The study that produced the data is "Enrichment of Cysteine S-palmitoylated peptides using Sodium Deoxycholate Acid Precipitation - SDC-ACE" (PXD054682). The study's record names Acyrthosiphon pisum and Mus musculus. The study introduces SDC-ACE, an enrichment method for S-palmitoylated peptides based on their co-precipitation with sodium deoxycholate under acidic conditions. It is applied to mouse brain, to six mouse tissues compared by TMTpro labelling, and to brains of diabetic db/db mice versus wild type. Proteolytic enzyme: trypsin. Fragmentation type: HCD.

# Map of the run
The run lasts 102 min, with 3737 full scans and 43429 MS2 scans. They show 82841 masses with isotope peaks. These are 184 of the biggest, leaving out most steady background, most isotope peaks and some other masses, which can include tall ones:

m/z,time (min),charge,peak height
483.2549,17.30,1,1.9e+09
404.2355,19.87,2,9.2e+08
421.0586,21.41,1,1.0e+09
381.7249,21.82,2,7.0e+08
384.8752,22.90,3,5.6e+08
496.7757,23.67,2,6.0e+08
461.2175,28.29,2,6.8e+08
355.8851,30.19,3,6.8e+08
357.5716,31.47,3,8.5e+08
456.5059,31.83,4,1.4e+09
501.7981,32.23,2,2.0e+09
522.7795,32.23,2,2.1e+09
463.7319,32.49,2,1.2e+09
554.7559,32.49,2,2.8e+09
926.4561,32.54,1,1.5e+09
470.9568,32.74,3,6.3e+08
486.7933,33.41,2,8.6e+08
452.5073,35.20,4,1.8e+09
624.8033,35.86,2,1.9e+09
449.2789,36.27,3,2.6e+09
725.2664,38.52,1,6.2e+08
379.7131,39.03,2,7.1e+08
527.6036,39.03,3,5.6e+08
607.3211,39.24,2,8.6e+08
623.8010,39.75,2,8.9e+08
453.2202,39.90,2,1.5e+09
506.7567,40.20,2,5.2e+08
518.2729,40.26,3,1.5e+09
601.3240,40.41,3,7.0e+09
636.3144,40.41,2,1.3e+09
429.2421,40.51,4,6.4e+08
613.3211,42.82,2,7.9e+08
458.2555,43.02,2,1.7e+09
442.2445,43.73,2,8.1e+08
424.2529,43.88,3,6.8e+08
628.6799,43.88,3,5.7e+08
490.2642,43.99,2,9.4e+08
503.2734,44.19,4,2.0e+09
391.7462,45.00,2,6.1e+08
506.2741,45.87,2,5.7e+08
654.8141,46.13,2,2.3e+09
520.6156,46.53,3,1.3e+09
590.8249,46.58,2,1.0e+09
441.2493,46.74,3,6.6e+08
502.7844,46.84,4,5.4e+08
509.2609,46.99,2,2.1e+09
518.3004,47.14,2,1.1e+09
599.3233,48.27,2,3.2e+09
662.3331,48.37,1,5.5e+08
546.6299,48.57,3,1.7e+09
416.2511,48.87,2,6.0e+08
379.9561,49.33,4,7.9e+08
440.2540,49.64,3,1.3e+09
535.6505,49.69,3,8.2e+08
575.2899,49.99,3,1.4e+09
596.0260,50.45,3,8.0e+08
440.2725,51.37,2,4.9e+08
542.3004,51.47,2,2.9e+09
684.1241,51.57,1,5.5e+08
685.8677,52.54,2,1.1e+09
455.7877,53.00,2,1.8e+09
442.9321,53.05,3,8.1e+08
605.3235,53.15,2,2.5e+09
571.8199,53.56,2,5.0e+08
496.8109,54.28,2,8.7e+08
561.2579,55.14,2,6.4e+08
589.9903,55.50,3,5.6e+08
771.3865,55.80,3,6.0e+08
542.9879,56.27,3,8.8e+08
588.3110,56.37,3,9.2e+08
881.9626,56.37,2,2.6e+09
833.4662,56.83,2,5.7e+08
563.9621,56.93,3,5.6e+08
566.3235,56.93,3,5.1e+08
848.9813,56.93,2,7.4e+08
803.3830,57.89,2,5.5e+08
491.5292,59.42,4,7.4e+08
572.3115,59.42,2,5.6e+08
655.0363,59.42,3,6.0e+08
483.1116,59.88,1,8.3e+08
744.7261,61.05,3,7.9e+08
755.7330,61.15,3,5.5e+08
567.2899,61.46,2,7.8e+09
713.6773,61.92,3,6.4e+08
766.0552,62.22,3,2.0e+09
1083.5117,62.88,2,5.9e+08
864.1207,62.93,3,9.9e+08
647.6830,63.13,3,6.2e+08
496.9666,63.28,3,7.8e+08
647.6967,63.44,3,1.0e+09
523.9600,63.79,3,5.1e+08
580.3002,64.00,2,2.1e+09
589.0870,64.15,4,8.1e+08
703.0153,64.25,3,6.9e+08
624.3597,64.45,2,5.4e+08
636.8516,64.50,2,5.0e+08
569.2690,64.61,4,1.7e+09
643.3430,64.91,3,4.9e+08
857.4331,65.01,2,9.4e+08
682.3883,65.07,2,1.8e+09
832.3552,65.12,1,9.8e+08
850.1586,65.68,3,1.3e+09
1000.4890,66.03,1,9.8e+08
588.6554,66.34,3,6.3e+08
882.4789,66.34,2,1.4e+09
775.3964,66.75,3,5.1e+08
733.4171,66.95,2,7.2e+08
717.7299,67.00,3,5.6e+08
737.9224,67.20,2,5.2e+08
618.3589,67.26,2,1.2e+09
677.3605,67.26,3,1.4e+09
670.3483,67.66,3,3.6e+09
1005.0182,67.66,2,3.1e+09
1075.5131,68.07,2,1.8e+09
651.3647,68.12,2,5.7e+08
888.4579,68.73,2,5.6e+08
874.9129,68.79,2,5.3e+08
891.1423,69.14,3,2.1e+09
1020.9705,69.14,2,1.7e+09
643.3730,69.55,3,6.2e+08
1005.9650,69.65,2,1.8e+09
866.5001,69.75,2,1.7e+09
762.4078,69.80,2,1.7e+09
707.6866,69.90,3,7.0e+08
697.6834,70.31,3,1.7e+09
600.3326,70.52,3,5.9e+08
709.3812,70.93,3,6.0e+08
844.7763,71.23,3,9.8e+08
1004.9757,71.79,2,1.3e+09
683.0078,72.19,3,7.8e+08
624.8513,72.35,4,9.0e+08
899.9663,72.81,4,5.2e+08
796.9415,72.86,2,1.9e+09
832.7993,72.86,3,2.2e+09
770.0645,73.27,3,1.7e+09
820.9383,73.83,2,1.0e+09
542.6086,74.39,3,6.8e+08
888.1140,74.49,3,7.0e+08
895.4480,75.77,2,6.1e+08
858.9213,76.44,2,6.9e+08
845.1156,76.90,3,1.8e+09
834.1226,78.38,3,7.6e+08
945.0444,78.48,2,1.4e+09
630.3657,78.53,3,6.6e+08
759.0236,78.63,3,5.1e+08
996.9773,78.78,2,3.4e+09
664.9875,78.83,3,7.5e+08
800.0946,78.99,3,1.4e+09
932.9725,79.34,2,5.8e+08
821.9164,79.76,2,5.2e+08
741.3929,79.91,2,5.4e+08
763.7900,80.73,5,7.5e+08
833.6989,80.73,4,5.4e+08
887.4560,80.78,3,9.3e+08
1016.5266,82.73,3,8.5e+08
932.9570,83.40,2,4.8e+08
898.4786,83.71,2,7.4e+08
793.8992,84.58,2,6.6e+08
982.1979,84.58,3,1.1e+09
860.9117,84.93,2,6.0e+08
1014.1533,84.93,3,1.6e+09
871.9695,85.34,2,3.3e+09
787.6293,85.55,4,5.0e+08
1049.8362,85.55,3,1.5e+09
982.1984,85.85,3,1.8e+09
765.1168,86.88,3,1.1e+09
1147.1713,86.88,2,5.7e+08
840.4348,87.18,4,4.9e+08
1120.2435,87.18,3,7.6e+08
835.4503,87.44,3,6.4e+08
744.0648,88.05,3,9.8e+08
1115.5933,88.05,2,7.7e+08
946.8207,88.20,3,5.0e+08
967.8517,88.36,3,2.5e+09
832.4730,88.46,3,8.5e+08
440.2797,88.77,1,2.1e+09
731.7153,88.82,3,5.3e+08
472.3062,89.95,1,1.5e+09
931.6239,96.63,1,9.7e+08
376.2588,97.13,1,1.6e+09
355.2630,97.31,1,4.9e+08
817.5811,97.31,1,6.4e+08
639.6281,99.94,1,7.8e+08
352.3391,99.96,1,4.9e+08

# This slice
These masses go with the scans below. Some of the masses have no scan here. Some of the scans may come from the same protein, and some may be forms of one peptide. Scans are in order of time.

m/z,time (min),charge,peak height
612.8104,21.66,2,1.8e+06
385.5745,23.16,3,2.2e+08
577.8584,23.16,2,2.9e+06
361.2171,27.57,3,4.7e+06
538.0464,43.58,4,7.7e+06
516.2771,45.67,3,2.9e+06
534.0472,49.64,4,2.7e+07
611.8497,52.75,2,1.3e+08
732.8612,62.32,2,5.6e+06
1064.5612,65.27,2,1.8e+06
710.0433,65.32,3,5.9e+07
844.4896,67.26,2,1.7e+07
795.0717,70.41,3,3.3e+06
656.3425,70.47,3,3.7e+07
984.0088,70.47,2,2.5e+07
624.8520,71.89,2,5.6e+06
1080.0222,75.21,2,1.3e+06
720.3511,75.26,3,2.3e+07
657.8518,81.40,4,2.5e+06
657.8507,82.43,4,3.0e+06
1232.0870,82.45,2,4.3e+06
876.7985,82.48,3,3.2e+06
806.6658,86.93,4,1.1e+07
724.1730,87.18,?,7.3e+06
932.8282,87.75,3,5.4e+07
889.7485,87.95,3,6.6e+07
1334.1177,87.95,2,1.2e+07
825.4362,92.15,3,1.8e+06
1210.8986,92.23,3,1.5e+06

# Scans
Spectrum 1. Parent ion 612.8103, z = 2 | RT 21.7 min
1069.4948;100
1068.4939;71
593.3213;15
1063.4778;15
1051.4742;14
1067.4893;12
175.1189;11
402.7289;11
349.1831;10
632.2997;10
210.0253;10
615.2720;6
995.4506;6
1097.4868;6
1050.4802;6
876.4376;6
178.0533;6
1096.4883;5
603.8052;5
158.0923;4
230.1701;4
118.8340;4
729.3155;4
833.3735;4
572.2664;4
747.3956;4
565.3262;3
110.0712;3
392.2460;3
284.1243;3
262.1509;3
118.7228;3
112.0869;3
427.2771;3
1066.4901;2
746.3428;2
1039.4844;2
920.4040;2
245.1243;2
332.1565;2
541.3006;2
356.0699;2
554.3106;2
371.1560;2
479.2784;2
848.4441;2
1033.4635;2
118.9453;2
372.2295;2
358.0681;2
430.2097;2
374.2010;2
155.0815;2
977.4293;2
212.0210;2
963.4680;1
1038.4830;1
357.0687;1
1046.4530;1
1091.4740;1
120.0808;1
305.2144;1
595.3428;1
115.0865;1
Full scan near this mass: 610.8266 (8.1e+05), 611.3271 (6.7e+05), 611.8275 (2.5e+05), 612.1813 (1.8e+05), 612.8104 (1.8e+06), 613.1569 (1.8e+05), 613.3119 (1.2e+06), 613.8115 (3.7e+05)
Fragment matches: 112.09 immonium R-NH3, 158.09 y1-NH3, 175.12 y1, 245.12 y2-NH3, 262.15 y2, 284.12 internal-PGE, 305.21 tag ion, 332.16 y3-NH3, 349.18 y3, 371.16 internal-PGES, 392.25 b1, 479.28 b2, 565.33 a3, 593.32 b3, 603.81 p-H2O^2+, 615.27 y6-NH3, 632.30 y6, 729.32 y7-NH3, 746.34 y7, 747.40 b5, 833.37 y8, 848.44 a6, 876.44 b6, 963.47 b7
Best candidate: (tmtpro)-SSNPGESSR (0.99)
Source protein: Target of rapamycin complex subunit LST8 (Mlst8, Q9DCJ1)

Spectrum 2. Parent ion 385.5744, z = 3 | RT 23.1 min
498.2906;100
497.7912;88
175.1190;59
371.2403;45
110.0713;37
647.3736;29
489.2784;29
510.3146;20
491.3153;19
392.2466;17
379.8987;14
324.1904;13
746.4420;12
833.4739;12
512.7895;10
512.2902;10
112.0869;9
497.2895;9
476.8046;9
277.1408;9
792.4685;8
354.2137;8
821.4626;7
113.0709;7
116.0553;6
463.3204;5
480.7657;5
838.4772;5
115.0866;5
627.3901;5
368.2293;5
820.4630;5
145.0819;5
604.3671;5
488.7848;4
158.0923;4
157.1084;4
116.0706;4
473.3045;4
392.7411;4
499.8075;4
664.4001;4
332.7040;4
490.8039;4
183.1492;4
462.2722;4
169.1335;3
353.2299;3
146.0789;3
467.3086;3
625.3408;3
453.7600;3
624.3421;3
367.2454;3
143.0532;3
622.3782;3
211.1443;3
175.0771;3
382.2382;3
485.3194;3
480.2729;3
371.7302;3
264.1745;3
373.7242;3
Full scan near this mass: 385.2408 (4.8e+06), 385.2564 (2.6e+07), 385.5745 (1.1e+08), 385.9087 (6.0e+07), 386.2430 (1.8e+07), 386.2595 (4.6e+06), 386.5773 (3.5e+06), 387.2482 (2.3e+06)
Fragment matches: 110.07 immonium H, 112.09 immonium R-NH3, 157.11 y1-H2O, 158.09 y1-NH3, 175.12 y1, 264.17 y4^2+, 324.19 y5-NH3^2+, 332.70 y5^2+, 353.23 y3-H2O, 354.21 y3-NH3, 371.24 y3, 373.72 y6-NH3^2+, 379.90 p-NH3^3+, 382.24 y6^2+, 392.25 b1, 392.74 b4^2+, 463.32 a2, 473.30 b2-H2O, 490.80 b6^2+, 491.32 b2, 510.31 y4-NH3, 647.37 y5-NH3, 664.40 y5, 746.44 y6-NH3
Best candidate: (tmtpro)-SVHRPVR (0.99)
Source protein: Microfibrillar-associated protein 5 (Mfap5, Q9QZJ6)

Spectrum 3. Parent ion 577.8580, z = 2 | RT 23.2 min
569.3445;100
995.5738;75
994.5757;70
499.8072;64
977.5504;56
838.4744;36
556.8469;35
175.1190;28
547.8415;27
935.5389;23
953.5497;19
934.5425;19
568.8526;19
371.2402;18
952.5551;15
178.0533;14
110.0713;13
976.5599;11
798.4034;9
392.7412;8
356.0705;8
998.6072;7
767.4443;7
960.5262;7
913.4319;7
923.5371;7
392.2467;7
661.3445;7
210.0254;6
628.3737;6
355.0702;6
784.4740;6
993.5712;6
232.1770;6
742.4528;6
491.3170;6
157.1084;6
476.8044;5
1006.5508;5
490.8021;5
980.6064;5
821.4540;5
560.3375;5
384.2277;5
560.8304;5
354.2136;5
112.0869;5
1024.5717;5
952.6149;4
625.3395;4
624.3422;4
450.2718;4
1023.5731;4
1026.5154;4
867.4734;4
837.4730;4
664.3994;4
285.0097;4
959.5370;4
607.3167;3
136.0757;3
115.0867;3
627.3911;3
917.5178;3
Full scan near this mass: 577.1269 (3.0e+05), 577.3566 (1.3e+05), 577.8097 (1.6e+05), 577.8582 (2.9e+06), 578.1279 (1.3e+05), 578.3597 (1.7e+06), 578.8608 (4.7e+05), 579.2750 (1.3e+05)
Same neutral mass and time as scan 2, whose b2, b4^2+, b6^2+, y3 and y5 are here too. So it is probably the same peptide, though this scan can't settle it alone.
Fragment matches: -
Best candidate: none found

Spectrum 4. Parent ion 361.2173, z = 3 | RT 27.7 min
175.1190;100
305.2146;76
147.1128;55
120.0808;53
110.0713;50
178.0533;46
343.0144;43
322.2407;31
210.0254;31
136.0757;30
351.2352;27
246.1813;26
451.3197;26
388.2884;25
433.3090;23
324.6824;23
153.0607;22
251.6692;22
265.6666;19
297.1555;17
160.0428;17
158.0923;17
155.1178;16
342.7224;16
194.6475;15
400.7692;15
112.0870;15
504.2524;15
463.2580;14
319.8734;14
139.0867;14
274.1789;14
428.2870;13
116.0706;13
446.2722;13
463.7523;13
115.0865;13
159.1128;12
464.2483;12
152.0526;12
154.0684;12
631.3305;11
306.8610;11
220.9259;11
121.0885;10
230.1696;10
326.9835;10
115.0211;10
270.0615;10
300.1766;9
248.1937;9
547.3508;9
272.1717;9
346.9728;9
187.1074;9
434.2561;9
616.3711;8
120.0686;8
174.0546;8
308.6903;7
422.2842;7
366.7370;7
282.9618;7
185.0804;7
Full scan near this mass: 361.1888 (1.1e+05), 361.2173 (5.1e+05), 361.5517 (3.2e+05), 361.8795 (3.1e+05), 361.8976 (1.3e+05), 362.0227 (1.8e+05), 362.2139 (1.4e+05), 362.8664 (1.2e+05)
Fragment matches: -
Best candidate: no confident match

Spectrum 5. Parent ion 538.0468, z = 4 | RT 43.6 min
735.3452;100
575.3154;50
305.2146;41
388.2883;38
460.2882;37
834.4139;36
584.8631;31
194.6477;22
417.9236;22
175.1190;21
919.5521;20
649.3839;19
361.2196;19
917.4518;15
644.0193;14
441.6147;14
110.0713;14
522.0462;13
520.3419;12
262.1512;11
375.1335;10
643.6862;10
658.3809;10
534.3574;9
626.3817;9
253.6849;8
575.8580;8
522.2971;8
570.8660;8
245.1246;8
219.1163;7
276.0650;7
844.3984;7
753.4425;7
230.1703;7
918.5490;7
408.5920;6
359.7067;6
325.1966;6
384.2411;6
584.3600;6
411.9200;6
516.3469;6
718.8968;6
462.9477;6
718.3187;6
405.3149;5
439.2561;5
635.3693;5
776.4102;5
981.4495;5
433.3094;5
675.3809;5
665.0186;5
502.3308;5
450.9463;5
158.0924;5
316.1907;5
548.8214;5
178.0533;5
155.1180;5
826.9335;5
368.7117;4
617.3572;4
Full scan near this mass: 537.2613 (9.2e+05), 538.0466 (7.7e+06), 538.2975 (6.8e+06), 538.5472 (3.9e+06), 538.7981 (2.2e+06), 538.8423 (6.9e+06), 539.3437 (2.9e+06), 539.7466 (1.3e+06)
Fragment matches: 158.09 y1-NH3, 175.12 y1, 245.12 y2-NH3, 262.15 y2, 276.07 internal-C(cam)D, 305.21 tag ion, 316.19 b3-H2O^2+, 325.20 b3^2+, 359.71 b4-H2O^2+, 361.22 y3, 368.71 b4^2+, 375.13 internal-VC(cam)D, 405.31 a1, 433.31 b1, 439.26 b6^3+, 460.29 y4, 502.33 internal-SK(tmtpro)-H2O, 516.35 b2-H2O, 520.34 internal-SK(tmtpro), 522.05 p-CH4SO^4+, 522.30 p-CH4SO^4+ iso1, 534.36 b2, 575.32 y5, 575.86 b5-H2O^2+, 584.86 b5^2+, 617.36 internal-DSK(tmtpro)-H2O, 635.37 internal-DSK(tmtpro), 649.38 b3, 658.38 b6^2+, 718.32 y6-NH3, 735.35 y6, 834.41 y7, 917.45 y8-CH4SO, 981.45 y8
Best candidate: (tmtpro)-KTDSK(tmtpro)M(ox)VC(cam)DVVSR (0.80); alternatively K(tmtpro)TDSK(tmtpro)M(ox)VC(cam)DVVSR (0.20)
The site of the modification is ambiguous.
Source protein: Guanine nucleotide-binding protein G(o) subunit alpha (Gnao1, P18872)

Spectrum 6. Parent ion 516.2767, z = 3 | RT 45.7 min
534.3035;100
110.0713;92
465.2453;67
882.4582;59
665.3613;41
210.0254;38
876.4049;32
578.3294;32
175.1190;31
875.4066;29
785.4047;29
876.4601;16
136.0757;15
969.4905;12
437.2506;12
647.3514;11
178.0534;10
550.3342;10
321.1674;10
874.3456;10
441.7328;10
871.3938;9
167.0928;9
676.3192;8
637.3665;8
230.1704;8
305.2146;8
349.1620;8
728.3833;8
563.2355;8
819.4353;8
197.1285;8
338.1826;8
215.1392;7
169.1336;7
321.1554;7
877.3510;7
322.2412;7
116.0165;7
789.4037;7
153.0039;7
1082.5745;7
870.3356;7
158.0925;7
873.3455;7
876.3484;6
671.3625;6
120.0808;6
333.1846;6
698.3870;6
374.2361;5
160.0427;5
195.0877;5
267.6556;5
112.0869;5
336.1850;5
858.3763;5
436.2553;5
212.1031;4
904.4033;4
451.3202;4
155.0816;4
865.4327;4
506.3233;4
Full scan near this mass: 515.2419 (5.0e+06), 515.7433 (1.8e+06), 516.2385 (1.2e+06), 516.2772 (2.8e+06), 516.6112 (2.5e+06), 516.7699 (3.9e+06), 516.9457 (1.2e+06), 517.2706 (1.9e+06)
Fragment matches: 110.07 immonium H, 112.09 immonium R-NH3, 136.08 immonium Y, 155.08 internal-PG, 158.09 y1-NH3, 167.09 internal-GH-CO, 169.13 internal-PV-CO, 175.12 y1, 195.09 internal-GH, 197.13 internal-PV, 212.10 internal-PGG, 267.66 y4^2+, 305.21 tag ion, 321.16 y2-NH3, 336.19 y5^2+, 338.18 y2, 349.16 internal-PGGH, 437.25 y3, 441.73 y8^2+, 465.25 b1, 534.30 y4, 550.33 a2, 578.33 b2, 637.37 a3, 647.35 b3-H2O, 665.36 b3, 671.36 y5, 728.38 y6, 785.40 y7, 819.44 b5, 865.43 y8-NH3, 876.46 b6, 882.46 y8, 969.49 y9, 1082.57 y10
Best candidate: (tmtpro)-C(cam)LSPGGHPVYR (0.99)
Source protein: FAD synthase (Flad1, Q8R123)

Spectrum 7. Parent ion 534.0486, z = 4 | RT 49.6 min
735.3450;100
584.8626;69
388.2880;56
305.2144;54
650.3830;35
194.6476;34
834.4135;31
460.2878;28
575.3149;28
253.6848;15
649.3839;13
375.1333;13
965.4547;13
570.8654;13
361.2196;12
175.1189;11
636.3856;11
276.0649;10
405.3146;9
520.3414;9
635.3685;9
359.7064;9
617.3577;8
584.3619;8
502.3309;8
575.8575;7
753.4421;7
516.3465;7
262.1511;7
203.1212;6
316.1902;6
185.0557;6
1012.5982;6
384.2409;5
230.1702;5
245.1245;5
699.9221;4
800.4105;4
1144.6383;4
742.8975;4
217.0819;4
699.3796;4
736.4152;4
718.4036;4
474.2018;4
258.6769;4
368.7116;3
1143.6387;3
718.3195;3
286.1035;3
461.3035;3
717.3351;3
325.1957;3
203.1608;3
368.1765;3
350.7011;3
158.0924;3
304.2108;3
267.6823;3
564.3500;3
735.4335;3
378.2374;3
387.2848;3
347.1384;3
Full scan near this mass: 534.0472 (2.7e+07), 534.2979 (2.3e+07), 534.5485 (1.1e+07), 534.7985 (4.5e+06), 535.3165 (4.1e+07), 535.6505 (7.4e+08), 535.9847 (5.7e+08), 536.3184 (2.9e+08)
Fragment matches: 158.09 y1-NH3, 175.12 y1, 217.08 internal-TD, 245.12 y2-NH3, 258.68 b2-H2O^2+, 262.15 y2, 267.68 b2^2+, 276.06 internal-C(cam)D, 305.21 tag ion, 316.19 b3-H2O^2+, 325.20 b3^2+, 359.71 b4-H2O^2+, 361.22 y3, 368.18 y6^2+, 368.71 b4^2+, 375.13 internal-VC(cam)D, 405.31 a1, 460.29 y4, 474.20 internal-VC(cam)DV, 502.33 internal-SK(tmtpro)-H2O, 516.35 b2-H2O, 520.34 internal-SK(tmtpro), 564.35 internal-K(tmtpro)M, 575.31 y5, 575.86 b5-H2O^2+, 584.86 b5^2+, 617.36 internal-DSK(tmtpro)-H2O, 635.37 internal-DSK(tmtpro), 649.38 b3, 650.38 b6^2+, 699.38 y9^2+, 699.92 b7^2+, 717.34 y6-H2O, 718.32 y6-NH3, 718.40 b4-H2O, 735.35 y6, 736.42 b4, 742.90 y10^2+, 800.41 y11^2+, 834.41 y7, 965.45 y8
Best candidate: K(tmtpro)TDSK(tmtpro)MVC(cam)DVVSR (0.55); alternatively (tmtpro)-KTDSK(tmtpro)MVC(cam)DVVSR (0.45)
The site of the modification is ambiguous.
Source protein: Guanine nucleotide-binding protein G(o) subunit alpha (Gnao1, P18872)

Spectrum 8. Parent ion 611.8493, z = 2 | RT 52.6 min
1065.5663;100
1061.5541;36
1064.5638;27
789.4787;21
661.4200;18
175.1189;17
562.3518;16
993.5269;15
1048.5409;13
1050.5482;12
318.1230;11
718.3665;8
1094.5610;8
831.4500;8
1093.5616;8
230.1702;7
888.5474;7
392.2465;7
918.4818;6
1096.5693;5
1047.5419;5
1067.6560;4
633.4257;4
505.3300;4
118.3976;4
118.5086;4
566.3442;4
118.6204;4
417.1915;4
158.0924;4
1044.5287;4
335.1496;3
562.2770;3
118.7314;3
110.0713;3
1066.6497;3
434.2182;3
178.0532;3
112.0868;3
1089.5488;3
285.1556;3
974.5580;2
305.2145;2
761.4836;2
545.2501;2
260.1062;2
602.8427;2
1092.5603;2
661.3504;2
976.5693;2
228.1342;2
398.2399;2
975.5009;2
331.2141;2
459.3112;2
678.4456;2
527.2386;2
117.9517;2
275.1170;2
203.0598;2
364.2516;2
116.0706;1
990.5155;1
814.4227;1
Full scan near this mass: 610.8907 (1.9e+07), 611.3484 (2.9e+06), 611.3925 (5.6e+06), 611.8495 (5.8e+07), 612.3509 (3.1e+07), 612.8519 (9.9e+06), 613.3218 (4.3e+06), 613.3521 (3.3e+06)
Fragment matches: 112.09 immonium R-NH3, 158.09 y1-NH3, 175.12 y1, 285.16 internal-GVQ, 305.21 tag ion, 318.12 y2-NH3, 335.15 y2, 364.25 a1, 392.25 b1, 398.24 internal-LGVQ, 417.19 y3-NH3, 434.22 y3, 505.33 b2, 545.25 y4-NH3, 562.28 y4, 562.35 b3, 602.84 p-H2O^2+, 633.43 a4, 661.35 y5, 661.42 b4, 718.37 y6, 761.48 a5, 789.48 b5, 814.42 y7-NH3, 831.45 y7, 888.55 b6
Best candidate: (tmtpro)-SLGVQVC(cam)R (0.99)
Source protein: FAD synthase (Flad1, Q8R123)

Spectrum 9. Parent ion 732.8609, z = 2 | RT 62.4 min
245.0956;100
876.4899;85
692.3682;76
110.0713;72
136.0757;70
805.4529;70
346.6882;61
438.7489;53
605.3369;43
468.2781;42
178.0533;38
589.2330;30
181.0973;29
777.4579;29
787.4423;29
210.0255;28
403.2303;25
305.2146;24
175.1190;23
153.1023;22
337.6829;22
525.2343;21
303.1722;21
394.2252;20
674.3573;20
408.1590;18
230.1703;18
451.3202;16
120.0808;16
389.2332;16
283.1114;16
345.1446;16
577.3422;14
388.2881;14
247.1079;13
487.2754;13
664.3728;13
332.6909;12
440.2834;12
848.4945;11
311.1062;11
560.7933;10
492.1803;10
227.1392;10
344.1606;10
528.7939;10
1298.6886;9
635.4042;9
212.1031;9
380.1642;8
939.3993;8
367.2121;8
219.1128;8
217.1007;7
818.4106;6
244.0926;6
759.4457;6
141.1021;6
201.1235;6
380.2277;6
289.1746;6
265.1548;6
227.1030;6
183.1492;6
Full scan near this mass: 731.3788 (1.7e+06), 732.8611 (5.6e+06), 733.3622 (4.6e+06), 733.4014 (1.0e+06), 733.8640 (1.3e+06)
Fragment matches: 110.07 immonium H, 136.08 immonium Y, 201.12 internal-SL, 217.10 internal-PM(ox)-CO, 245.10 internal-PM(ox), 283.11 internal-M(ox)Y-CO, 305.21 tag ion, 311.11 internal-M(ox)Y, 345.14 y2, 394.23 b4-H2O^2+, 403.23 b4^2+, 408.16 internal-PM(ox)Y, 438.75 b5^2+, 440.28 a1, 468.28 b1, 487.28 b6^2+, 492.18 y3, 525.23 y4-CH4SO, 560.79 b7^2+, 577.34 a2, 589.23 y4, 605.34 b2, 664.37 a3, 674.36 b3-H2O, 692.37 b3, 777.46 a4, 787.44 b4-H2O, 805.45 b4, 848.49 a5, 876.49 b5
Best candidate: (tmtpro)-YHSLAPM(ox)YY (0.99)
Source protein: Ras-related protein Rab-5A (Rab5a, Q9CQD1) (or a close relative)

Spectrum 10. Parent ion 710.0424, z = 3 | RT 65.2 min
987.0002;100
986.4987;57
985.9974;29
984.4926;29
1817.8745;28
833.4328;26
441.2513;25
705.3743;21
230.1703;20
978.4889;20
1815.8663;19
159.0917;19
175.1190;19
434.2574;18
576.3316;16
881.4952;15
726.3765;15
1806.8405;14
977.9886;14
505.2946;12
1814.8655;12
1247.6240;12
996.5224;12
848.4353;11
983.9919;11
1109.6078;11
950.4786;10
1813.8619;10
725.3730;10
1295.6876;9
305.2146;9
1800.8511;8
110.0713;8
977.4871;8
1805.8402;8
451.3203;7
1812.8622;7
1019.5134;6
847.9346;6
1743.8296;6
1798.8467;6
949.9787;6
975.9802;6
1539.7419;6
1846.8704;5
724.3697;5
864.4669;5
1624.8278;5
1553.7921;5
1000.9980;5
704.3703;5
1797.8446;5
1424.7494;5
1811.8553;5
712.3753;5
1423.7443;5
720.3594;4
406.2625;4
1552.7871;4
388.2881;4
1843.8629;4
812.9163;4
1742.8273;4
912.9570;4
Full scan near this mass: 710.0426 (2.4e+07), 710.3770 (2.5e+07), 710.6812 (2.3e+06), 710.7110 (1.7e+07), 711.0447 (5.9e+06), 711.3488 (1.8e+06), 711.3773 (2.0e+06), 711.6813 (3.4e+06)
Fragment matches: 159.09 immonium W, 175.12 y1, 305.21 tag ion, 406.26 a1, 434.26 b1, 441.25 y4^2+, 505.29 b2, 576.33 b3, 704.37 p-NH3^3+, 705.37 b4, 712.38 y8^2+, 833.43 b5, 847.93 y11^2+, 848.44 y11^2+ iso1, 864.47 y4-NH3, 881.50 y4, 996.52 y5, 1019.51 b6, 1109.61 y6, 1247.62 b8, 1295.69 y7, 1423.74 y8, 1424.75 y8 iso1, 1552.79 y9, 1553.79 y9 iso1
Best candidate: (tmtpro)-EAAEQWLDNC(cam)K(tmtpro)R (0.99)
Source protein: FRY like transcription coactivator (Fryl, F8VQ05)

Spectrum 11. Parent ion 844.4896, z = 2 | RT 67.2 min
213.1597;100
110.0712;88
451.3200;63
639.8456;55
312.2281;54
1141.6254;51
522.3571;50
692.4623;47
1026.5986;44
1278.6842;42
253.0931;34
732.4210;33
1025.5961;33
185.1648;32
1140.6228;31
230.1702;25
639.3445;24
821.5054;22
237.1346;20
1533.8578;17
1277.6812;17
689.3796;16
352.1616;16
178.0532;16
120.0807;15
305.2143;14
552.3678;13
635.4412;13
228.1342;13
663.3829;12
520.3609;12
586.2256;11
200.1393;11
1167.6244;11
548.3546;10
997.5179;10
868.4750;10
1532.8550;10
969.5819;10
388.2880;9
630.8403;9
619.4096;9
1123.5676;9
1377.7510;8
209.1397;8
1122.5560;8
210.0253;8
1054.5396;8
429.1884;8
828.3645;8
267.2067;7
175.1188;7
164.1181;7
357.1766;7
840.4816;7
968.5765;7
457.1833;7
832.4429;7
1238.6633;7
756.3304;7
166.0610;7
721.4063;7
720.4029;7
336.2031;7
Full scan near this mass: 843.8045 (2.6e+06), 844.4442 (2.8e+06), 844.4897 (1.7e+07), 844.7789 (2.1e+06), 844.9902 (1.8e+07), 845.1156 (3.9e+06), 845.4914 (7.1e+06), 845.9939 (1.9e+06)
Fragment matches: -
Best candidate: no confident match

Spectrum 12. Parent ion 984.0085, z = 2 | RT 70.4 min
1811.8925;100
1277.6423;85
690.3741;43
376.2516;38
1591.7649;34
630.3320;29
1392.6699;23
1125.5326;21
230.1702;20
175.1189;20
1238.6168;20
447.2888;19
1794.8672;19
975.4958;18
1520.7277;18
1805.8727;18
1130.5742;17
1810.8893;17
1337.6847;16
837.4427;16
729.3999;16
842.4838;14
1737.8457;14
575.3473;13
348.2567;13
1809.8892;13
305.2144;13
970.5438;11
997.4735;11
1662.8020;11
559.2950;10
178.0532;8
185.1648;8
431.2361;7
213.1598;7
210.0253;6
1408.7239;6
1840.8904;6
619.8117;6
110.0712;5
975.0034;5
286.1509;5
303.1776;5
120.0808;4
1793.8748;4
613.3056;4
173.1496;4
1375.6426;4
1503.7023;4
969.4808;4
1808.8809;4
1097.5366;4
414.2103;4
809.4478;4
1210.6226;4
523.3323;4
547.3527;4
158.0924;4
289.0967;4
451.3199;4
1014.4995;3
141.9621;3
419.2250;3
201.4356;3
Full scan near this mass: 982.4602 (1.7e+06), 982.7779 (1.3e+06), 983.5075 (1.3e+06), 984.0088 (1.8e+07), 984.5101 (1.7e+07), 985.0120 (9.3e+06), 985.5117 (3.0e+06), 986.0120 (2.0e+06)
Fragment matches: 120.08 immonium F, 158.09 y1-NH3, 175.12 y1, 185.16 internal-LV-CO, 213.16 internal-LV, 286.15 y2-NH3, 289.10 internal-C(cam)Q, 303.18 y2, 305.21 tag ion, 348.26 a1, 376.25 b1, 414.21 y3-NH3, 431.24 y3, 447.29 b2, 547.35 a3, 559.30 y4, 575.35 b3, 613.31 y5-NH3, 630.33 y5, 690.37 b4, 729.40 y6, 809.45 a5, 837.44 b5, 842.48 y7, 969.48 a6, 970.54 y8, 975.00 p-H2O^2+, 975.50 p-NH3^2+, 997.47 b6, 1097.54 a7, 1125.53 b7, 1130.57 y9, 1210.62 a8, 1238.62 b8, 1277.64 y10, 1337.68 b9, 1375.64 y11-NH3, 1392.67 y11, 1408.72 b10, 1503.70 y12-NH3, 1520.73 y12, 1591.76 y13
Best candidate: (tmtpro)-AAQDFC(cam)QLVAQQQR (0.99)
Source protein: Dehydrodolichyl diphosphate synthase complex subunit Nus1 (Nus1, Q99LJ8)

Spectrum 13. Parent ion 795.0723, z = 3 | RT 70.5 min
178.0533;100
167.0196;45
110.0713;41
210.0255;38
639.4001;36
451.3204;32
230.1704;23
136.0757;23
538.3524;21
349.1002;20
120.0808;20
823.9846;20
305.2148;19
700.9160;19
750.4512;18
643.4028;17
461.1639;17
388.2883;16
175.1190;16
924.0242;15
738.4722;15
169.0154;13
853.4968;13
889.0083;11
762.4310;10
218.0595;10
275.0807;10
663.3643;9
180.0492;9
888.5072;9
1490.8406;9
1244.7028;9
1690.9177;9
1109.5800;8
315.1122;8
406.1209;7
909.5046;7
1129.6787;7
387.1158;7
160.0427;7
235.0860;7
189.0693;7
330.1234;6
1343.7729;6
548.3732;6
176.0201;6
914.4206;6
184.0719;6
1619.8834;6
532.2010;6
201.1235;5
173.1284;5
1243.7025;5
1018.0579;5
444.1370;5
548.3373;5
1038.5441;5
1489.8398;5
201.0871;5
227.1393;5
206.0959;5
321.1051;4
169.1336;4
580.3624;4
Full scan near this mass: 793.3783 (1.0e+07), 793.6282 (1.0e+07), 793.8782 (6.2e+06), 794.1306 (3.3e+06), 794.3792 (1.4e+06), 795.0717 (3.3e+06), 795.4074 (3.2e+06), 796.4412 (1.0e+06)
Fragment matches: 120.08 immonium F, 189.07 b2, 275.08 internal-GC(cam)G, 305.21 tag ion, 321.11 a3, 349.10 b3, 406.12 b4, 451.32 y1, 538.35 y2, 639.40 y3, 643.40 y6^2+, 663.36 internal-DK(tmtpro)D, 700.92 y7^2+, 738.47 y4, 750.45 y8^2+, 762.43 internal-VDK(tmtpro)D, 823.98 y9^2+, 853.50 y5, 888.51 y10^2+, 889.01 y10^2+ iso1, 914.42 b14-H2O^2+, 924.02 y11^2+, 1018.06 y13^2+
Best candidate: MGC(cam)GMAEFVDK(tmtpro)DVTSK(tmtpro) (0.99)
Source protein: Squalene synthase (Fdft1, P53798)

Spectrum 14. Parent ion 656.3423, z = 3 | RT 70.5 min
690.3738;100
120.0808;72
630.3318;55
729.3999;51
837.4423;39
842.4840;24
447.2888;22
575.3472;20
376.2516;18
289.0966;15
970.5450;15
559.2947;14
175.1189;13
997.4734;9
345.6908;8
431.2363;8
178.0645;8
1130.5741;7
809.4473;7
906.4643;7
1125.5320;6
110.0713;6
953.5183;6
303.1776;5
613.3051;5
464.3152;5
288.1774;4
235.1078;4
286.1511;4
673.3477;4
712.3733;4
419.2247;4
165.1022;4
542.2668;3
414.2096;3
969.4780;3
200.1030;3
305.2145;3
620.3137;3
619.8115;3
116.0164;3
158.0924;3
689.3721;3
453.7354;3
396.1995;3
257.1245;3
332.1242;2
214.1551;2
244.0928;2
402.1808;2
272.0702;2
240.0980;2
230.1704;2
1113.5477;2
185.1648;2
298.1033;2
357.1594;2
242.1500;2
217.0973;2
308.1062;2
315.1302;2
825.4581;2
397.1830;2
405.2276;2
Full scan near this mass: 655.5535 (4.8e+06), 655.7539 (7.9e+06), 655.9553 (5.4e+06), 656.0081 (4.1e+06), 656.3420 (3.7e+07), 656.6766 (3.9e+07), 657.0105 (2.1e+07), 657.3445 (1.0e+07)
The same neutral mass as scan 12, in a different charge state and at about the same time. The peaks in common include that scan's y2, y3, y4, y5, y6, y7, y8 and y9.
Fragment matches: 120.08 immonium F, 158.09 y1-NH3, 175.12 y1, 200.10 internal-AQ, 214.16 internal-QL-CO, 242.15 internal-QL, 244.09 internal-QD, 257.12 internal-QQ, 286.15 y2-NH3, 289.10 internal-C(cam)Q, 303.18 y2, 305.21 tag ion, 308.11 internal-FC(cam), 315.13 internal-AQD, 376.25 b1, 402.18 internal-C(cam)QL, 414.21 y3-NH3, 431.24 y3, 447.29 b2, 542.27 y4-NH3, 559.29 y4, 575.35 b3, 613.31 y5-NH3, 630.33 y5, 673.35 b4-NH3, 690.37 b4, 712.37 y6-NH3, 729.40 y6, 809.45 a5, 825.46 y7-NH3, 837.44 b5, 842.48 y7, 953.52 y8-NH3, 969.48 a6, 970.55 y8, 997.47 b6, 1113.55 y9-NH3, 1125.53 b7, 1130.57 y9
Best candidate: (tmtpro)-AAQDFC(cam)QLVAQQQR (0.99)
Source protein: Dehydrodolichyl diphosphate synthase complex subunit Nus1 (Nus1, Q99LJ8)

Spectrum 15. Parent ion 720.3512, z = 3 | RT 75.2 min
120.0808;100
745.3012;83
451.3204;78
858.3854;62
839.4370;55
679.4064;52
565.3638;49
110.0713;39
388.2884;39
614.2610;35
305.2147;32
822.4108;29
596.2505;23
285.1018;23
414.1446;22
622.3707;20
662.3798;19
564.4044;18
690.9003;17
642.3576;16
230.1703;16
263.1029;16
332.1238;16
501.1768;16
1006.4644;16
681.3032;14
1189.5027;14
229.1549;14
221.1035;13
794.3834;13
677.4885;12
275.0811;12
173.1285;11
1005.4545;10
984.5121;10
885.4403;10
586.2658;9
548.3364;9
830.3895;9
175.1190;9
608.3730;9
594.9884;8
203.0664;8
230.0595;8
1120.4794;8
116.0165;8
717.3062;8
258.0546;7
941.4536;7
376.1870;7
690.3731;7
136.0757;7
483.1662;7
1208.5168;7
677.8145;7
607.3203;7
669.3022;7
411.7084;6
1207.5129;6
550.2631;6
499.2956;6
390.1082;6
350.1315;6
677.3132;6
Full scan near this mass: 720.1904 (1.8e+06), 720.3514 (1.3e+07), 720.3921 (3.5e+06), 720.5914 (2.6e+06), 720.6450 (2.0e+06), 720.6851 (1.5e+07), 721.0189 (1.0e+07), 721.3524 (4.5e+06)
Fragment matches: 110.07 immonium H, 120.08 immonium F, 203.07 internal-DS, 221.10 b2-CH4SO, 263.10 internal-FD, 275.08 internal-C(cam)N, 285.10 b2, 305.21 tag ion, 376.19 internal-LFD, 411.71 y4-NH3^2+, 414.14 b3, 451.32 y1, 483.17 b4-H2O, 501.18 b4, 548.34 y2-NH3, 550.26 b5-CH4SO, 565.36 y2, 586.27 a5, 596.25 b5-H2O, 614.26 b5, 662.38 y3-NH3, 679.41 y3, 681.30 b6-CH4SO, 717.31 a6, 745.30 b6, 794.38 b7-CH4SO, 822.41 y4-NH3, 830.39 a7, 839.44 y4, 858.39 b7, 941.45 b8-CH4SO, 1005.45 b8, 1120.48 b9, 1189.50 b10-H2O, 1207.51 b10, 1208.52 b10 iso1
Best candidate: M(ox)HESLMLFDSIC(cam)NNK(tmtpro) (0.99)
Source protein: Guanine nucleotide-binding protein G(o) subunit alpha (Gnao1, P18872)

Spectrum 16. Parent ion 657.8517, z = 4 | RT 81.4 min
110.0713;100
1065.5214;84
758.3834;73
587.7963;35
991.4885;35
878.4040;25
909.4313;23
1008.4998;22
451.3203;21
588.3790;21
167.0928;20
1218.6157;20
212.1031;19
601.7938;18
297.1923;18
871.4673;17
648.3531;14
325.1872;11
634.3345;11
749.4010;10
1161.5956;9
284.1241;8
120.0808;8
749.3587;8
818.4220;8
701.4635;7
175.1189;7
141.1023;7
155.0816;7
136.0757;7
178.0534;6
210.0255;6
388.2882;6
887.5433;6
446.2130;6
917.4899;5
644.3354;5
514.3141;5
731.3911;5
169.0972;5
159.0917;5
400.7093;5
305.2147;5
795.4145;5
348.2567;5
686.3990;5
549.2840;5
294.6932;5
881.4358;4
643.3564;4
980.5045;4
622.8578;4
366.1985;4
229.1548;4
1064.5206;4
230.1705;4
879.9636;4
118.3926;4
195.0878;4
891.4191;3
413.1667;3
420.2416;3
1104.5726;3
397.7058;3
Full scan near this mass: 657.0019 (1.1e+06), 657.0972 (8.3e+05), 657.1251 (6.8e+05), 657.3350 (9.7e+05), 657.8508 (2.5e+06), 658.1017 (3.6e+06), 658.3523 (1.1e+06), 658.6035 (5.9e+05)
Fragment matches: 110.07 immonium H, 120.08 immonium F, 159.09 immonium W, 284.12 internal-PAD, 294.69 y2^2+, 305.21 tag ion, 413.17 internal-PADE, 451.32 y1, 514.31 b4, 588.38 y2, 622.86 y8^2+, 643.36 b5, 701.46 y3, 758.38 b6, 795.41 y11^2+, 871.47 b7, 887.54 y4
Best candidate: RFPLEDIPADETSAAQWLHK(tmtpro) (0.99)
Source protein: 1-acyl-sn-glycerol-3-phosphate acyltransferase gamma (Agpat3, Q9D517)

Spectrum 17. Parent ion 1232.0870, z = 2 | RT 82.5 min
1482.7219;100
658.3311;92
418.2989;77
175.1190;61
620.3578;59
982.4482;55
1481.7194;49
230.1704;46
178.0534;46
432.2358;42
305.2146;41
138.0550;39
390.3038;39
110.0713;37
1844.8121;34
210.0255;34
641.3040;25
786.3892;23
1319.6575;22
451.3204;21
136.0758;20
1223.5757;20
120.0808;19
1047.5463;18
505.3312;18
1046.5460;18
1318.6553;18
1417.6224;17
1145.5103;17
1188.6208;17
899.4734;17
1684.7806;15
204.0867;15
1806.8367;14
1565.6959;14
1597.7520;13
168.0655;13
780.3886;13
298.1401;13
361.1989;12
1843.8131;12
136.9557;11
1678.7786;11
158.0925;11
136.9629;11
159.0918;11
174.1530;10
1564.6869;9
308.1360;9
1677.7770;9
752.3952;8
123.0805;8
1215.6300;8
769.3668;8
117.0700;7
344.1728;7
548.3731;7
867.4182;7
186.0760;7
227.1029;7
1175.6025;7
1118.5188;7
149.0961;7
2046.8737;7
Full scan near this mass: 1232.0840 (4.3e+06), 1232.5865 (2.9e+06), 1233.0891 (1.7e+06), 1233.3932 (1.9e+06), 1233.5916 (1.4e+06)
Fragment matches: 120.08 immonium F, 136.08 immonium Y, 158.09 y1-NH3, 159.09 immonium W, 175.12 y1, 227.10 internal-PE, 298.14 internal-PEA, 305.21 tag ion, 344.17 y2-NH3, 361.20 y2, 390.30 a1, 418.30 b1, 432.24 y3, 505.33 b2, 620.36 b3, 641.30 y5-NH3, 658.33 y5, 752.40 a4, 769.37 y6-NH3, 780.39 b4, 786.39 y6, 867.42 b5, 899.47 y7, 982.45 b6, 1046.55 y8, 1047.55 y8 iso1, 1145.51 b7, 1223.58 p-NH3^2+, 1318.66 y11, 1319.66 y11 iso1, 1417.62 b10, 1481.72 y12, 1564.69 b11, 1565.70 b11 iso1, 1677.78 b12, 1678.78 b12 iso1, 1843.81 y15
Best candidate: (tmtpro)-LSDC(cam)SDYSGQFLQPEAWR (0.99)
Source protein: Voltage-dependent calcium channel gamma-7 subunit (Cacng7, P62956)

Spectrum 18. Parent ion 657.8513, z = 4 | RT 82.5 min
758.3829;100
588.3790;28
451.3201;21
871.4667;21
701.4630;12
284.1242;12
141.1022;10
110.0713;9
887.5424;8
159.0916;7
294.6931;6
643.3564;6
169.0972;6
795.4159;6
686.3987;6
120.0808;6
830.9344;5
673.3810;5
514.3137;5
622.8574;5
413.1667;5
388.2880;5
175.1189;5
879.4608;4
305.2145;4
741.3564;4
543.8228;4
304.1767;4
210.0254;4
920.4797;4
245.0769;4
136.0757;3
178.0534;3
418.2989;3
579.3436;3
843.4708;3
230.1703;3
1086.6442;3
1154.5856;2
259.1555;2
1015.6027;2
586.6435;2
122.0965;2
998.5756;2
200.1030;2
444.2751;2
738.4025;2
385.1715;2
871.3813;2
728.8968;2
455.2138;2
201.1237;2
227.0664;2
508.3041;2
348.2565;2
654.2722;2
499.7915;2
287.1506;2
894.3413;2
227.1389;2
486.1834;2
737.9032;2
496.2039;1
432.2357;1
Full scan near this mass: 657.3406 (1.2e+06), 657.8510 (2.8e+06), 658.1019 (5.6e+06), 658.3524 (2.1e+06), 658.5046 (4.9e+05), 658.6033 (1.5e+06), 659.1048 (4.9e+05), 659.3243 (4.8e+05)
The same precursor as scan 16. Recurring here: that scan's b7, y1, y2, y2^2+, y3, y4, y8^2+ and y11^2+.
Fragment matches: 110.07 immonium H, 120.08 immonium F, 141.10 internal-PA-CO, 159.09 immonium W, 169.10 internal-PA, 200.10 internal-AQ, 227.07 internal-ED-H2O, 245.08 internal-ED, 284.12 internal-PAD, 287.15 b2-NH3, 294.69 y2^2+, 304.18 b2, 305.21 tag ion, 413.17 internal-PADE, 444.28 y4^2+, 451.32 y1, 455.21 internal-PLED, 499.79 y5-NH3^2+, 508.30 y5^2+, 514.31 b4, 543.82 y6^2+, 579.34 y7^2+, 586.64 y13^3+, 588.38 y2, 622.86 y8^2+, 643.36 b5, 673.38 y9^2+, 701.46 y3, 728.90 y10-H2O^2+, 737.90 y10^2+, 738.40 y10^2+ iso1, 741.36 b6-NH3, 758.38 b6, 795.42 y11^2+, 830.93 y12^2+, 843.47 a7, 871.47 b7, 879.46 y13^2+, 887.54 y4, 998.58 y5-NH3, 1015.60 y5, 1086.64 y6, 1154.59 b10
Best candidate: RFPLEDIPADETSAAQWLHK(tmtpro) (0.99)
Source protein: 1-acyl-sn-glycerol-3-phosphate acyltransferase gamma (Agpat3, Q9D517)

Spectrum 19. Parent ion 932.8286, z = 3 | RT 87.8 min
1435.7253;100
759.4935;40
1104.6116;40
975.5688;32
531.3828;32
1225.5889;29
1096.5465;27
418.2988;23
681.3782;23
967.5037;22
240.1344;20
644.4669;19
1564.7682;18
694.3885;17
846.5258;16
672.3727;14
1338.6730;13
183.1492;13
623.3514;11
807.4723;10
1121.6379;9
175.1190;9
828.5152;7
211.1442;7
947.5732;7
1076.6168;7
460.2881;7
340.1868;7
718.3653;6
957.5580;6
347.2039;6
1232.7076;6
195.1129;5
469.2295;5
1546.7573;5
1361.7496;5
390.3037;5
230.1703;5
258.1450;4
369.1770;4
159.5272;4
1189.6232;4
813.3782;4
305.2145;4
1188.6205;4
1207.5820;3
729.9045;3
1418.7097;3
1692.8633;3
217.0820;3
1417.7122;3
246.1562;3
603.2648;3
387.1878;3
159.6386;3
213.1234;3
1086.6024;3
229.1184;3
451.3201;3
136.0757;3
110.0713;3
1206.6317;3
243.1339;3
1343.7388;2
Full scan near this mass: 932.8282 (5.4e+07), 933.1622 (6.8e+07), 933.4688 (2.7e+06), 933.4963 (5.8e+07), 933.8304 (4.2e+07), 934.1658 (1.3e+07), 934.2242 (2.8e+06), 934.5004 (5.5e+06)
Fragment matches: 136.08 immonium Y, 175.12 y1, 183.15 internal-PL-CO, 211.14 internal-PL, 217.08 internal-SE, 229.12 internal-LD, 243.13 internal-LE, 246.16 y2, 305.21 tag ion, 340.19 internal-EPL, 347.20 y3, 460.29 y4, 469.23 internal-EPLE, 623.35 y5, 672.37 b9-H2O^2+, 681.38 b9^2+, 694.39 y6, 718.37 y12^2+, 729.90 b10^2+, 807.47 y7, 967.50 y8, 1096.55 y9, 1207.58 y10-H2O, 1225.59 y10, 1232.71 b8, 1338.67 y11, 1343.74 b9-H2O, 1361.75 b9, 1417.71 y12-H2O, 1418.71 y12-NH3, 1435.73 y12, 1546.76 y13-H2O, 1564.77 y13
Best candidate: LILDSEEK(tmtpro)EPLEEC(cam)LAYLTAR (0.99)
Source protein: FAD synthase (Flad1, Q8R123)

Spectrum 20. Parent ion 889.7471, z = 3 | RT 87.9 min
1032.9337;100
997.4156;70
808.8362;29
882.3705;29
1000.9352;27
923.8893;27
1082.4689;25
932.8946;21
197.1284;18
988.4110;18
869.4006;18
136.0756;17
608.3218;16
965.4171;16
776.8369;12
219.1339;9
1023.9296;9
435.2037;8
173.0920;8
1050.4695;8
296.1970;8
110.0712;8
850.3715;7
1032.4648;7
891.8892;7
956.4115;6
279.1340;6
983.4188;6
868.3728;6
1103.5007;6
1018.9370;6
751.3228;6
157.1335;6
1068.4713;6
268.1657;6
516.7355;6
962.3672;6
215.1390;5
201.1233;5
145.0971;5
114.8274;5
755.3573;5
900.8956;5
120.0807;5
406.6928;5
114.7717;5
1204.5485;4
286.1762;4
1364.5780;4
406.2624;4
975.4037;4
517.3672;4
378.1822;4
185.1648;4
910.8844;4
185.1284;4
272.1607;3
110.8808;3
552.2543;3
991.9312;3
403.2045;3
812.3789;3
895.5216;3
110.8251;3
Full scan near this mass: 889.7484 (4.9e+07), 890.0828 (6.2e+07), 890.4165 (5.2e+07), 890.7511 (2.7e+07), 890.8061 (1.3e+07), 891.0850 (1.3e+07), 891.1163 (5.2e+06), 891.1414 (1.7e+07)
Fragment matches: 110.07 immonium H, 120.08 immonium F, 136.08 immonium Y, 145.10 internal-AT-CO, 157.13 internal-AL-CO, 173.09 internal-AT, 185.13 internal-AL, 197.13 internal-IT-H2O, 201.12 y2-H2O, 215.14 internal-IT, 219.13 y2, 268.17 internal-ITA-H2O, 272.16 y3-H2O, 286.18 internal-ITA, 406.26 b1, 608.32 b3, 751.32 b11^2+, 755.36 b4, 808.84 b12^2+, 812.38 b5, 869.40 b6, 882.37 b13^2+, 923.89 b14-H2O^2+, 932.89 b14^2+, 988.41 b15-H2O^2+, 997.42 b15^2+, 1023.93 b16-H2O^2+, 1032.46 b7, 1032.93 b16^2+, 1082.47 b17^2+, 1103.50 b8, 1204.55 b9, 1364.58 b10
Best candidate: (tmtpro)-TSDM(ox)GGYATC(cam)HDFTEAVITALS (0.99)
Source protein: Isocitrate dehydrogenase [NAD] subunit, mitochondrial (Idh3b, A0A668KL51)

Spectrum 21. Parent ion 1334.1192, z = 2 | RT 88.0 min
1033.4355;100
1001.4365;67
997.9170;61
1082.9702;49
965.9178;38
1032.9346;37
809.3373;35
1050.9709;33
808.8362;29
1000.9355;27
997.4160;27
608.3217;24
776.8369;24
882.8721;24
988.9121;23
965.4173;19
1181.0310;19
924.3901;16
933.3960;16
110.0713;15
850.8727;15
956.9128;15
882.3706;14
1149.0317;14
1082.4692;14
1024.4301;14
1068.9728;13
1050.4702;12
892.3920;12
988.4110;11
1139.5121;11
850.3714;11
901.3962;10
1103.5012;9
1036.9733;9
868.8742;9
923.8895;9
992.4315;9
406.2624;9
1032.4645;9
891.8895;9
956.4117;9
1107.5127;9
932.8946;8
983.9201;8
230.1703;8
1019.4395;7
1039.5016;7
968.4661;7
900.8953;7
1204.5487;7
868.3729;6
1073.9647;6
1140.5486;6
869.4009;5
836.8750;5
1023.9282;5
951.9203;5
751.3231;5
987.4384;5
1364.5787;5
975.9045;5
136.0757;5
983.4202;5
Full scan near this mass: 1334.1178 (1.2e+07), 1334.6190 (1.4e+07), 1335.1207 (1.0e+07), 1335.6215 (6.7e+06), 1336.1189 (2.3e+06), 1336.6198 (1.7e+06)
Same neutral mass as scan 20, at another charge and at about the same time. Recurring here: that scan's b10, b11^2+, b12^2+, b13^2+, b14^2+, b15^2+, b16^2+ and b17^2+.
Fragment matches: 110.07 immonium H, 136.08 immonium Y, 406.26 b1, 608.32 b3, 751.32 b11^2+, 808.84 b12^2+, 809.34 b12^2+ iso1, 869.40 b6, 882.37 b13^2+, 882.87 b13^2+ iso1, 923.89 b14-H2O^2+, 924.39 b14-H2O^2+ iso1, 932.89 b14^2+, 933.40 b14^2+ iso1, 968.47 b7-CH4SO, 988.41 b15-H2O^2+, 988.91 b15-H2O^2+ iso1, 997.42 b15^2+, 997.92 b15^2+ iso1, 1023.93 b16-H2O^2+, 1032.46 b7, 1032.93 b16^2+, 1039.50 b8-CH4SO, 1082.47 b17^2+, 1103.50 b8, 1140.55 b9-CH4SO, 1204.55 b9, 1364.58 b10
Best candidate: (tmtpro)-TSDM(ox)GGYATC(cam)HDFTEAVITALS (0.99)
Source protein: Isocitrate dehydrogenase [NAD] subunit, mitochondrial (Idh3b, A0A668KL51)

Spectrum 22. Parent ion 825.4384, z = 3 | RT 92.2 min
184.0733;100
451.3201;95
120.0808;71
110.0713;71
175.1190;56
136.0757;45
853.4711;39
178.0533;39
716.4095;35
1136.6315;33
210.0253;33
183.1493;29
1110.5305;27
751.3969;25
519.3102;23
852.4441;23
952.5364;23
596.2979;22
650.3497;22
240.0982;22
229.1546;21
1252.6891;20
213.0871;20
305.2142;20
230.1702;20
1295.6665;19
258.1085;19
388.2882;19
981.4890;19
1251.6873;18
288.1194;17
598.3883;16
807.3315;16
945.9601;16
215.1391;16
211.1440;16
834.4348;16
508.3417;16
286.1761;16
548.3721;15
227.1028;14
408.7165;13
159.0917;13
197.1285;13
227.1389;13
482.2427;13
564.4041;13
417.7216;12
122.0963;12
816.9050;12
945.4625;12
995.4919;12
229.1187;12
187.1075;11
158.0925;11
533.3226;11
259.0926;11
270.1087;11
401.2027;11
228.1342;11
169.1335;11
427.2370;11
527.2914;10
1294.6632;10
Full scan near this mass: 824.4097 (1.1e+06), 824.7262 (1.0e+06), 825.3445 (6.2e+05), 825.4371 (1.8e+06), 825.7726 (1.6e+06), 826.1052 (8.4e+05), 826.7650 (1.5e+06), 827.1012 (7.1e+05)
Fragment matches: 110.07 immonium H, 158.09 y1-NH3, 159.09 immonium W, 175.12 y1, 305.21 tag ion, 427.24 y6^2+, 519.31 b2, 650.35 b3, 716.41 y5, 751.40 b4, 834.43 b5-H2O, 852.44 b5, 853.47 y6, 952.54 y7, 981.49 b6, 1110.53 b7, 1251.69 y10, 1252.69 y10 iso1
Best candidate: (tmtpro)-VDMTTEEIDALVHWEIIR (0.99)
Source protein: Methionine aminopeptidase 1D, mitochondrial (Metap1d, Q9CPW9)

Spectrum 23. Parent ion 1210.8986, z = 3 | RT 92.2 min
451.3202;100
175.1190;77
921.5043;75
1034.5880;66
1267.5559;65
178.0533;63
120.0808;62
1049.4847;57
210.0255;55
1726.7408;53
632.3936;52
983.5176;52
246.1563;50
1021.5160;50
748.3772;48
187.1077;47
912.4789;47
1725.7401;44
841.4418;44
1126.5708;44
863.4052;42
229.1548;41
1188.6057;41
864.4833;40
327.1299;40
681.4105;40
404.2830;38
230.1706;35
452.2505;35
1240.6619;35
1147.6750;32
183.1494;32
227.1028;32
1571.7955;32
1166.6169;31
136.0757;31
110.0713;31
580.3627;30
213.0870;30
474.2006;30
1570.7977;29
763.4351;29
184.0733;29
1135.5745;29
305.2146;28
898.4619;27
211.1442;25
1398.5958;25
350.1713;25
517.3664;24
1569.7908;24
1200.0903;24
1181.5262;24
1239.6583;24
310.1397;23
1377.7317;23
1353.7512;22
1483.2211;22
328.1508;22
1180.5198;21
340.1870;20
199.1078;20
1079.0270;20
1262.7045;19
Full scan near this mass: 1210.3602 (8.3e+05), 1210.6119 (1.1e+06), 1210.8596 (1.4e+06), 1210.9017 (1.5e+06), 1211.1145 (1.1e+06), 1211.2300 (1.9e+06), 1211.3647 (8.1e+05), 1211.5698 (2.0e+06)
Fragment matches: 175.12 y1, 246.16 y2, 305.21 tag ion, 310.14 internal-PET-H2O, 328.15 internal-PET, 404.28 b1, 517.37 b2, 632.39 b3, 748.38 y7, 763.44 b4, 863.41 y8, 864.48 b5, 921.50 b6, 1034.59 b7, 1049.48 y9, 1147.68 b8, 1180.52 y10, 1181.53 y10 iso1, 1262.70 b9, 1267.56 y11, 1377.73 b10, 1398.60 y12, 1725.74 y15, 1726.74 y15 iso1
Best candidate: (tmtpro)-VLDMTGLLDDGVEQDPETMSMWDC(cam)TAAVAR (0.99)
Source protein: Leucine-rich repeat-containing protein 14 (Lrrc14, Q8VC16)

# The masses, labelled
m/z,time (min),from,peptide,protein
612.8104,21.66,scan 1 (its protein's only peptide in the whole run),(tmtpro)-SSNPGESSR,Mlst8 (rests on one peptide)
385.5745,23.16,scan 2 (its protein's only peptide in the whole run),(tmtpro)-SVHRPVR,Mfap5 (rests on one peptide)
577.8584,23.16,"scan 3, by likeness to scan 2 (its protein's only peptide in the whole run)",(tmtpro)-SVHRPVR,Mfap5 (rests on one peptide)
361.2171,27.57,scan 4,unlabelled,-
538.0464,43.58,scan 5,(tmtpro)-KTDSK(tmtpro)M(ox)VC(cam)DVVSR (site uncertain),Gnao1
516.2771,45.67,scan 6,(tmtpro)-C(cam)LSPGGHPVYR,Flad1
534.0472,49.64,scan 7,K(tmtpro)TDSK(tmtpro)MVC(cam)DVVSR (site uncertain),Gnao1
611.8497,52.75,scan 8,(tmtpro)-SLGVQVC(cam)R,Flad1
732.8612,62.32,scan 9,(tmtpro)-YHSLAPM(ox)YY,Rab5a (or a close relative)
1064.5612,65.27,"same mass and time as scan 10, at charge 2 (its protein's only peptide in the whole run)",(tmtpro)-EAAEQWLDNC(cam)K(tmtpro)R,Fryl (rests on one peptide)
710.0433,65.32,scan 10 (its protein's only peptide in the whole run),(tmtpro)-EAAEQWLDNC(cam)K(tmtpro)R,Fryl (rests on one peptide)
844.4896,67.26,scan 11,unlabelled,-
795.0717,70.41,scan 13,MGC(cam)GMAEFVDK(tmtpro)DVTSK(tmtpro),Fdft1
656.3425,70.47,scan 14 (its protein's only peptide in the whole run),(tmtpro)-AAQDFC(cam)QLVAQQQR,Nus1 (rests on one peptide)
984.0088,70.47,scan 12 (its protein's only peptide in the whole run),(tmtpro)-AAQDFC(cam)QLVAQQQR,Nus1 (rests on one peptide)
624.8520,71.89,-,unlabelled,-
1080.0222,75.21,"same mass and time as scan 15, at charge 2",M(ox)HESLMLFDSIC(cam)NNK(tmtpro),Gnao1
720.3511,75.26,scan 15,M(ox)HESLMLFDSIC(cam)NNK(tmtpro),Gnao1
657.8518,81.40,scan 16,RFPLEDIPADETSAAQWLHK(tmtpro),Agpat3
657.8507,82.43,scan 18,RFPLEDIPADETSAAQWLHK(tmtpro),Agpat3
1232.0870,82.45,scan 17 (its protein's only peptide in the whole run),(tmtpro)-LSDC(cam)SDYSGQFLQPEAWR,Cacng7 (rests on one peptide)
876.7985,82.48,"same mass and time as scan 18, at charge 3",RFPLEDIPADETSAAQWLHK(tmtpro),Agpat3
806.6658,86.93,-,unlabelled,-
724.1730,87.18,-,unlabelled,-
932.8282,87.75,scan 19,LILDSEEK(tmtpro)EPLEEC(cam)LAYLTAR,Flad1
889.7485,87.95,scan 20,(tmtpro)-TSDM(ox)GGYATC(cam)HDFTEAVITALS,Idh3b
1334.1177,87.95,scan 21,(tmtpro)-TSDM(ox)GGYATC(cam)HDFTEAVITALS,Idh3b
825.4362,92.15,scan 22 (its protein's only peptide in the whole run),(tmtpro)-VDMTTEEIDALVHWEIIR,Metap1d (rests on one peptide)
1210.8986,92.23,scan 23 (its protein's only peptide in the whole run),(tmtpro)-VLDMTGLLDDGVEQDPETMSMWDC(cam)TAAVAR,Lrrc14 (rests on one peptide)

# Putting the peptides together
- Scans 5, 7 and 15: 2 peptides of Guanine nucleotide-binding protein G(o) subunit alpha (Gnao1, P18872). These scans cover residues 101-113 and 244-258 of its 354 residues.
- Scans 6, 8 and 19: 3 peptides of FAD synthase (Flad1, Q8R123). These scans cover residues 46-53, 230-250 and 466-476 of its 492 residues.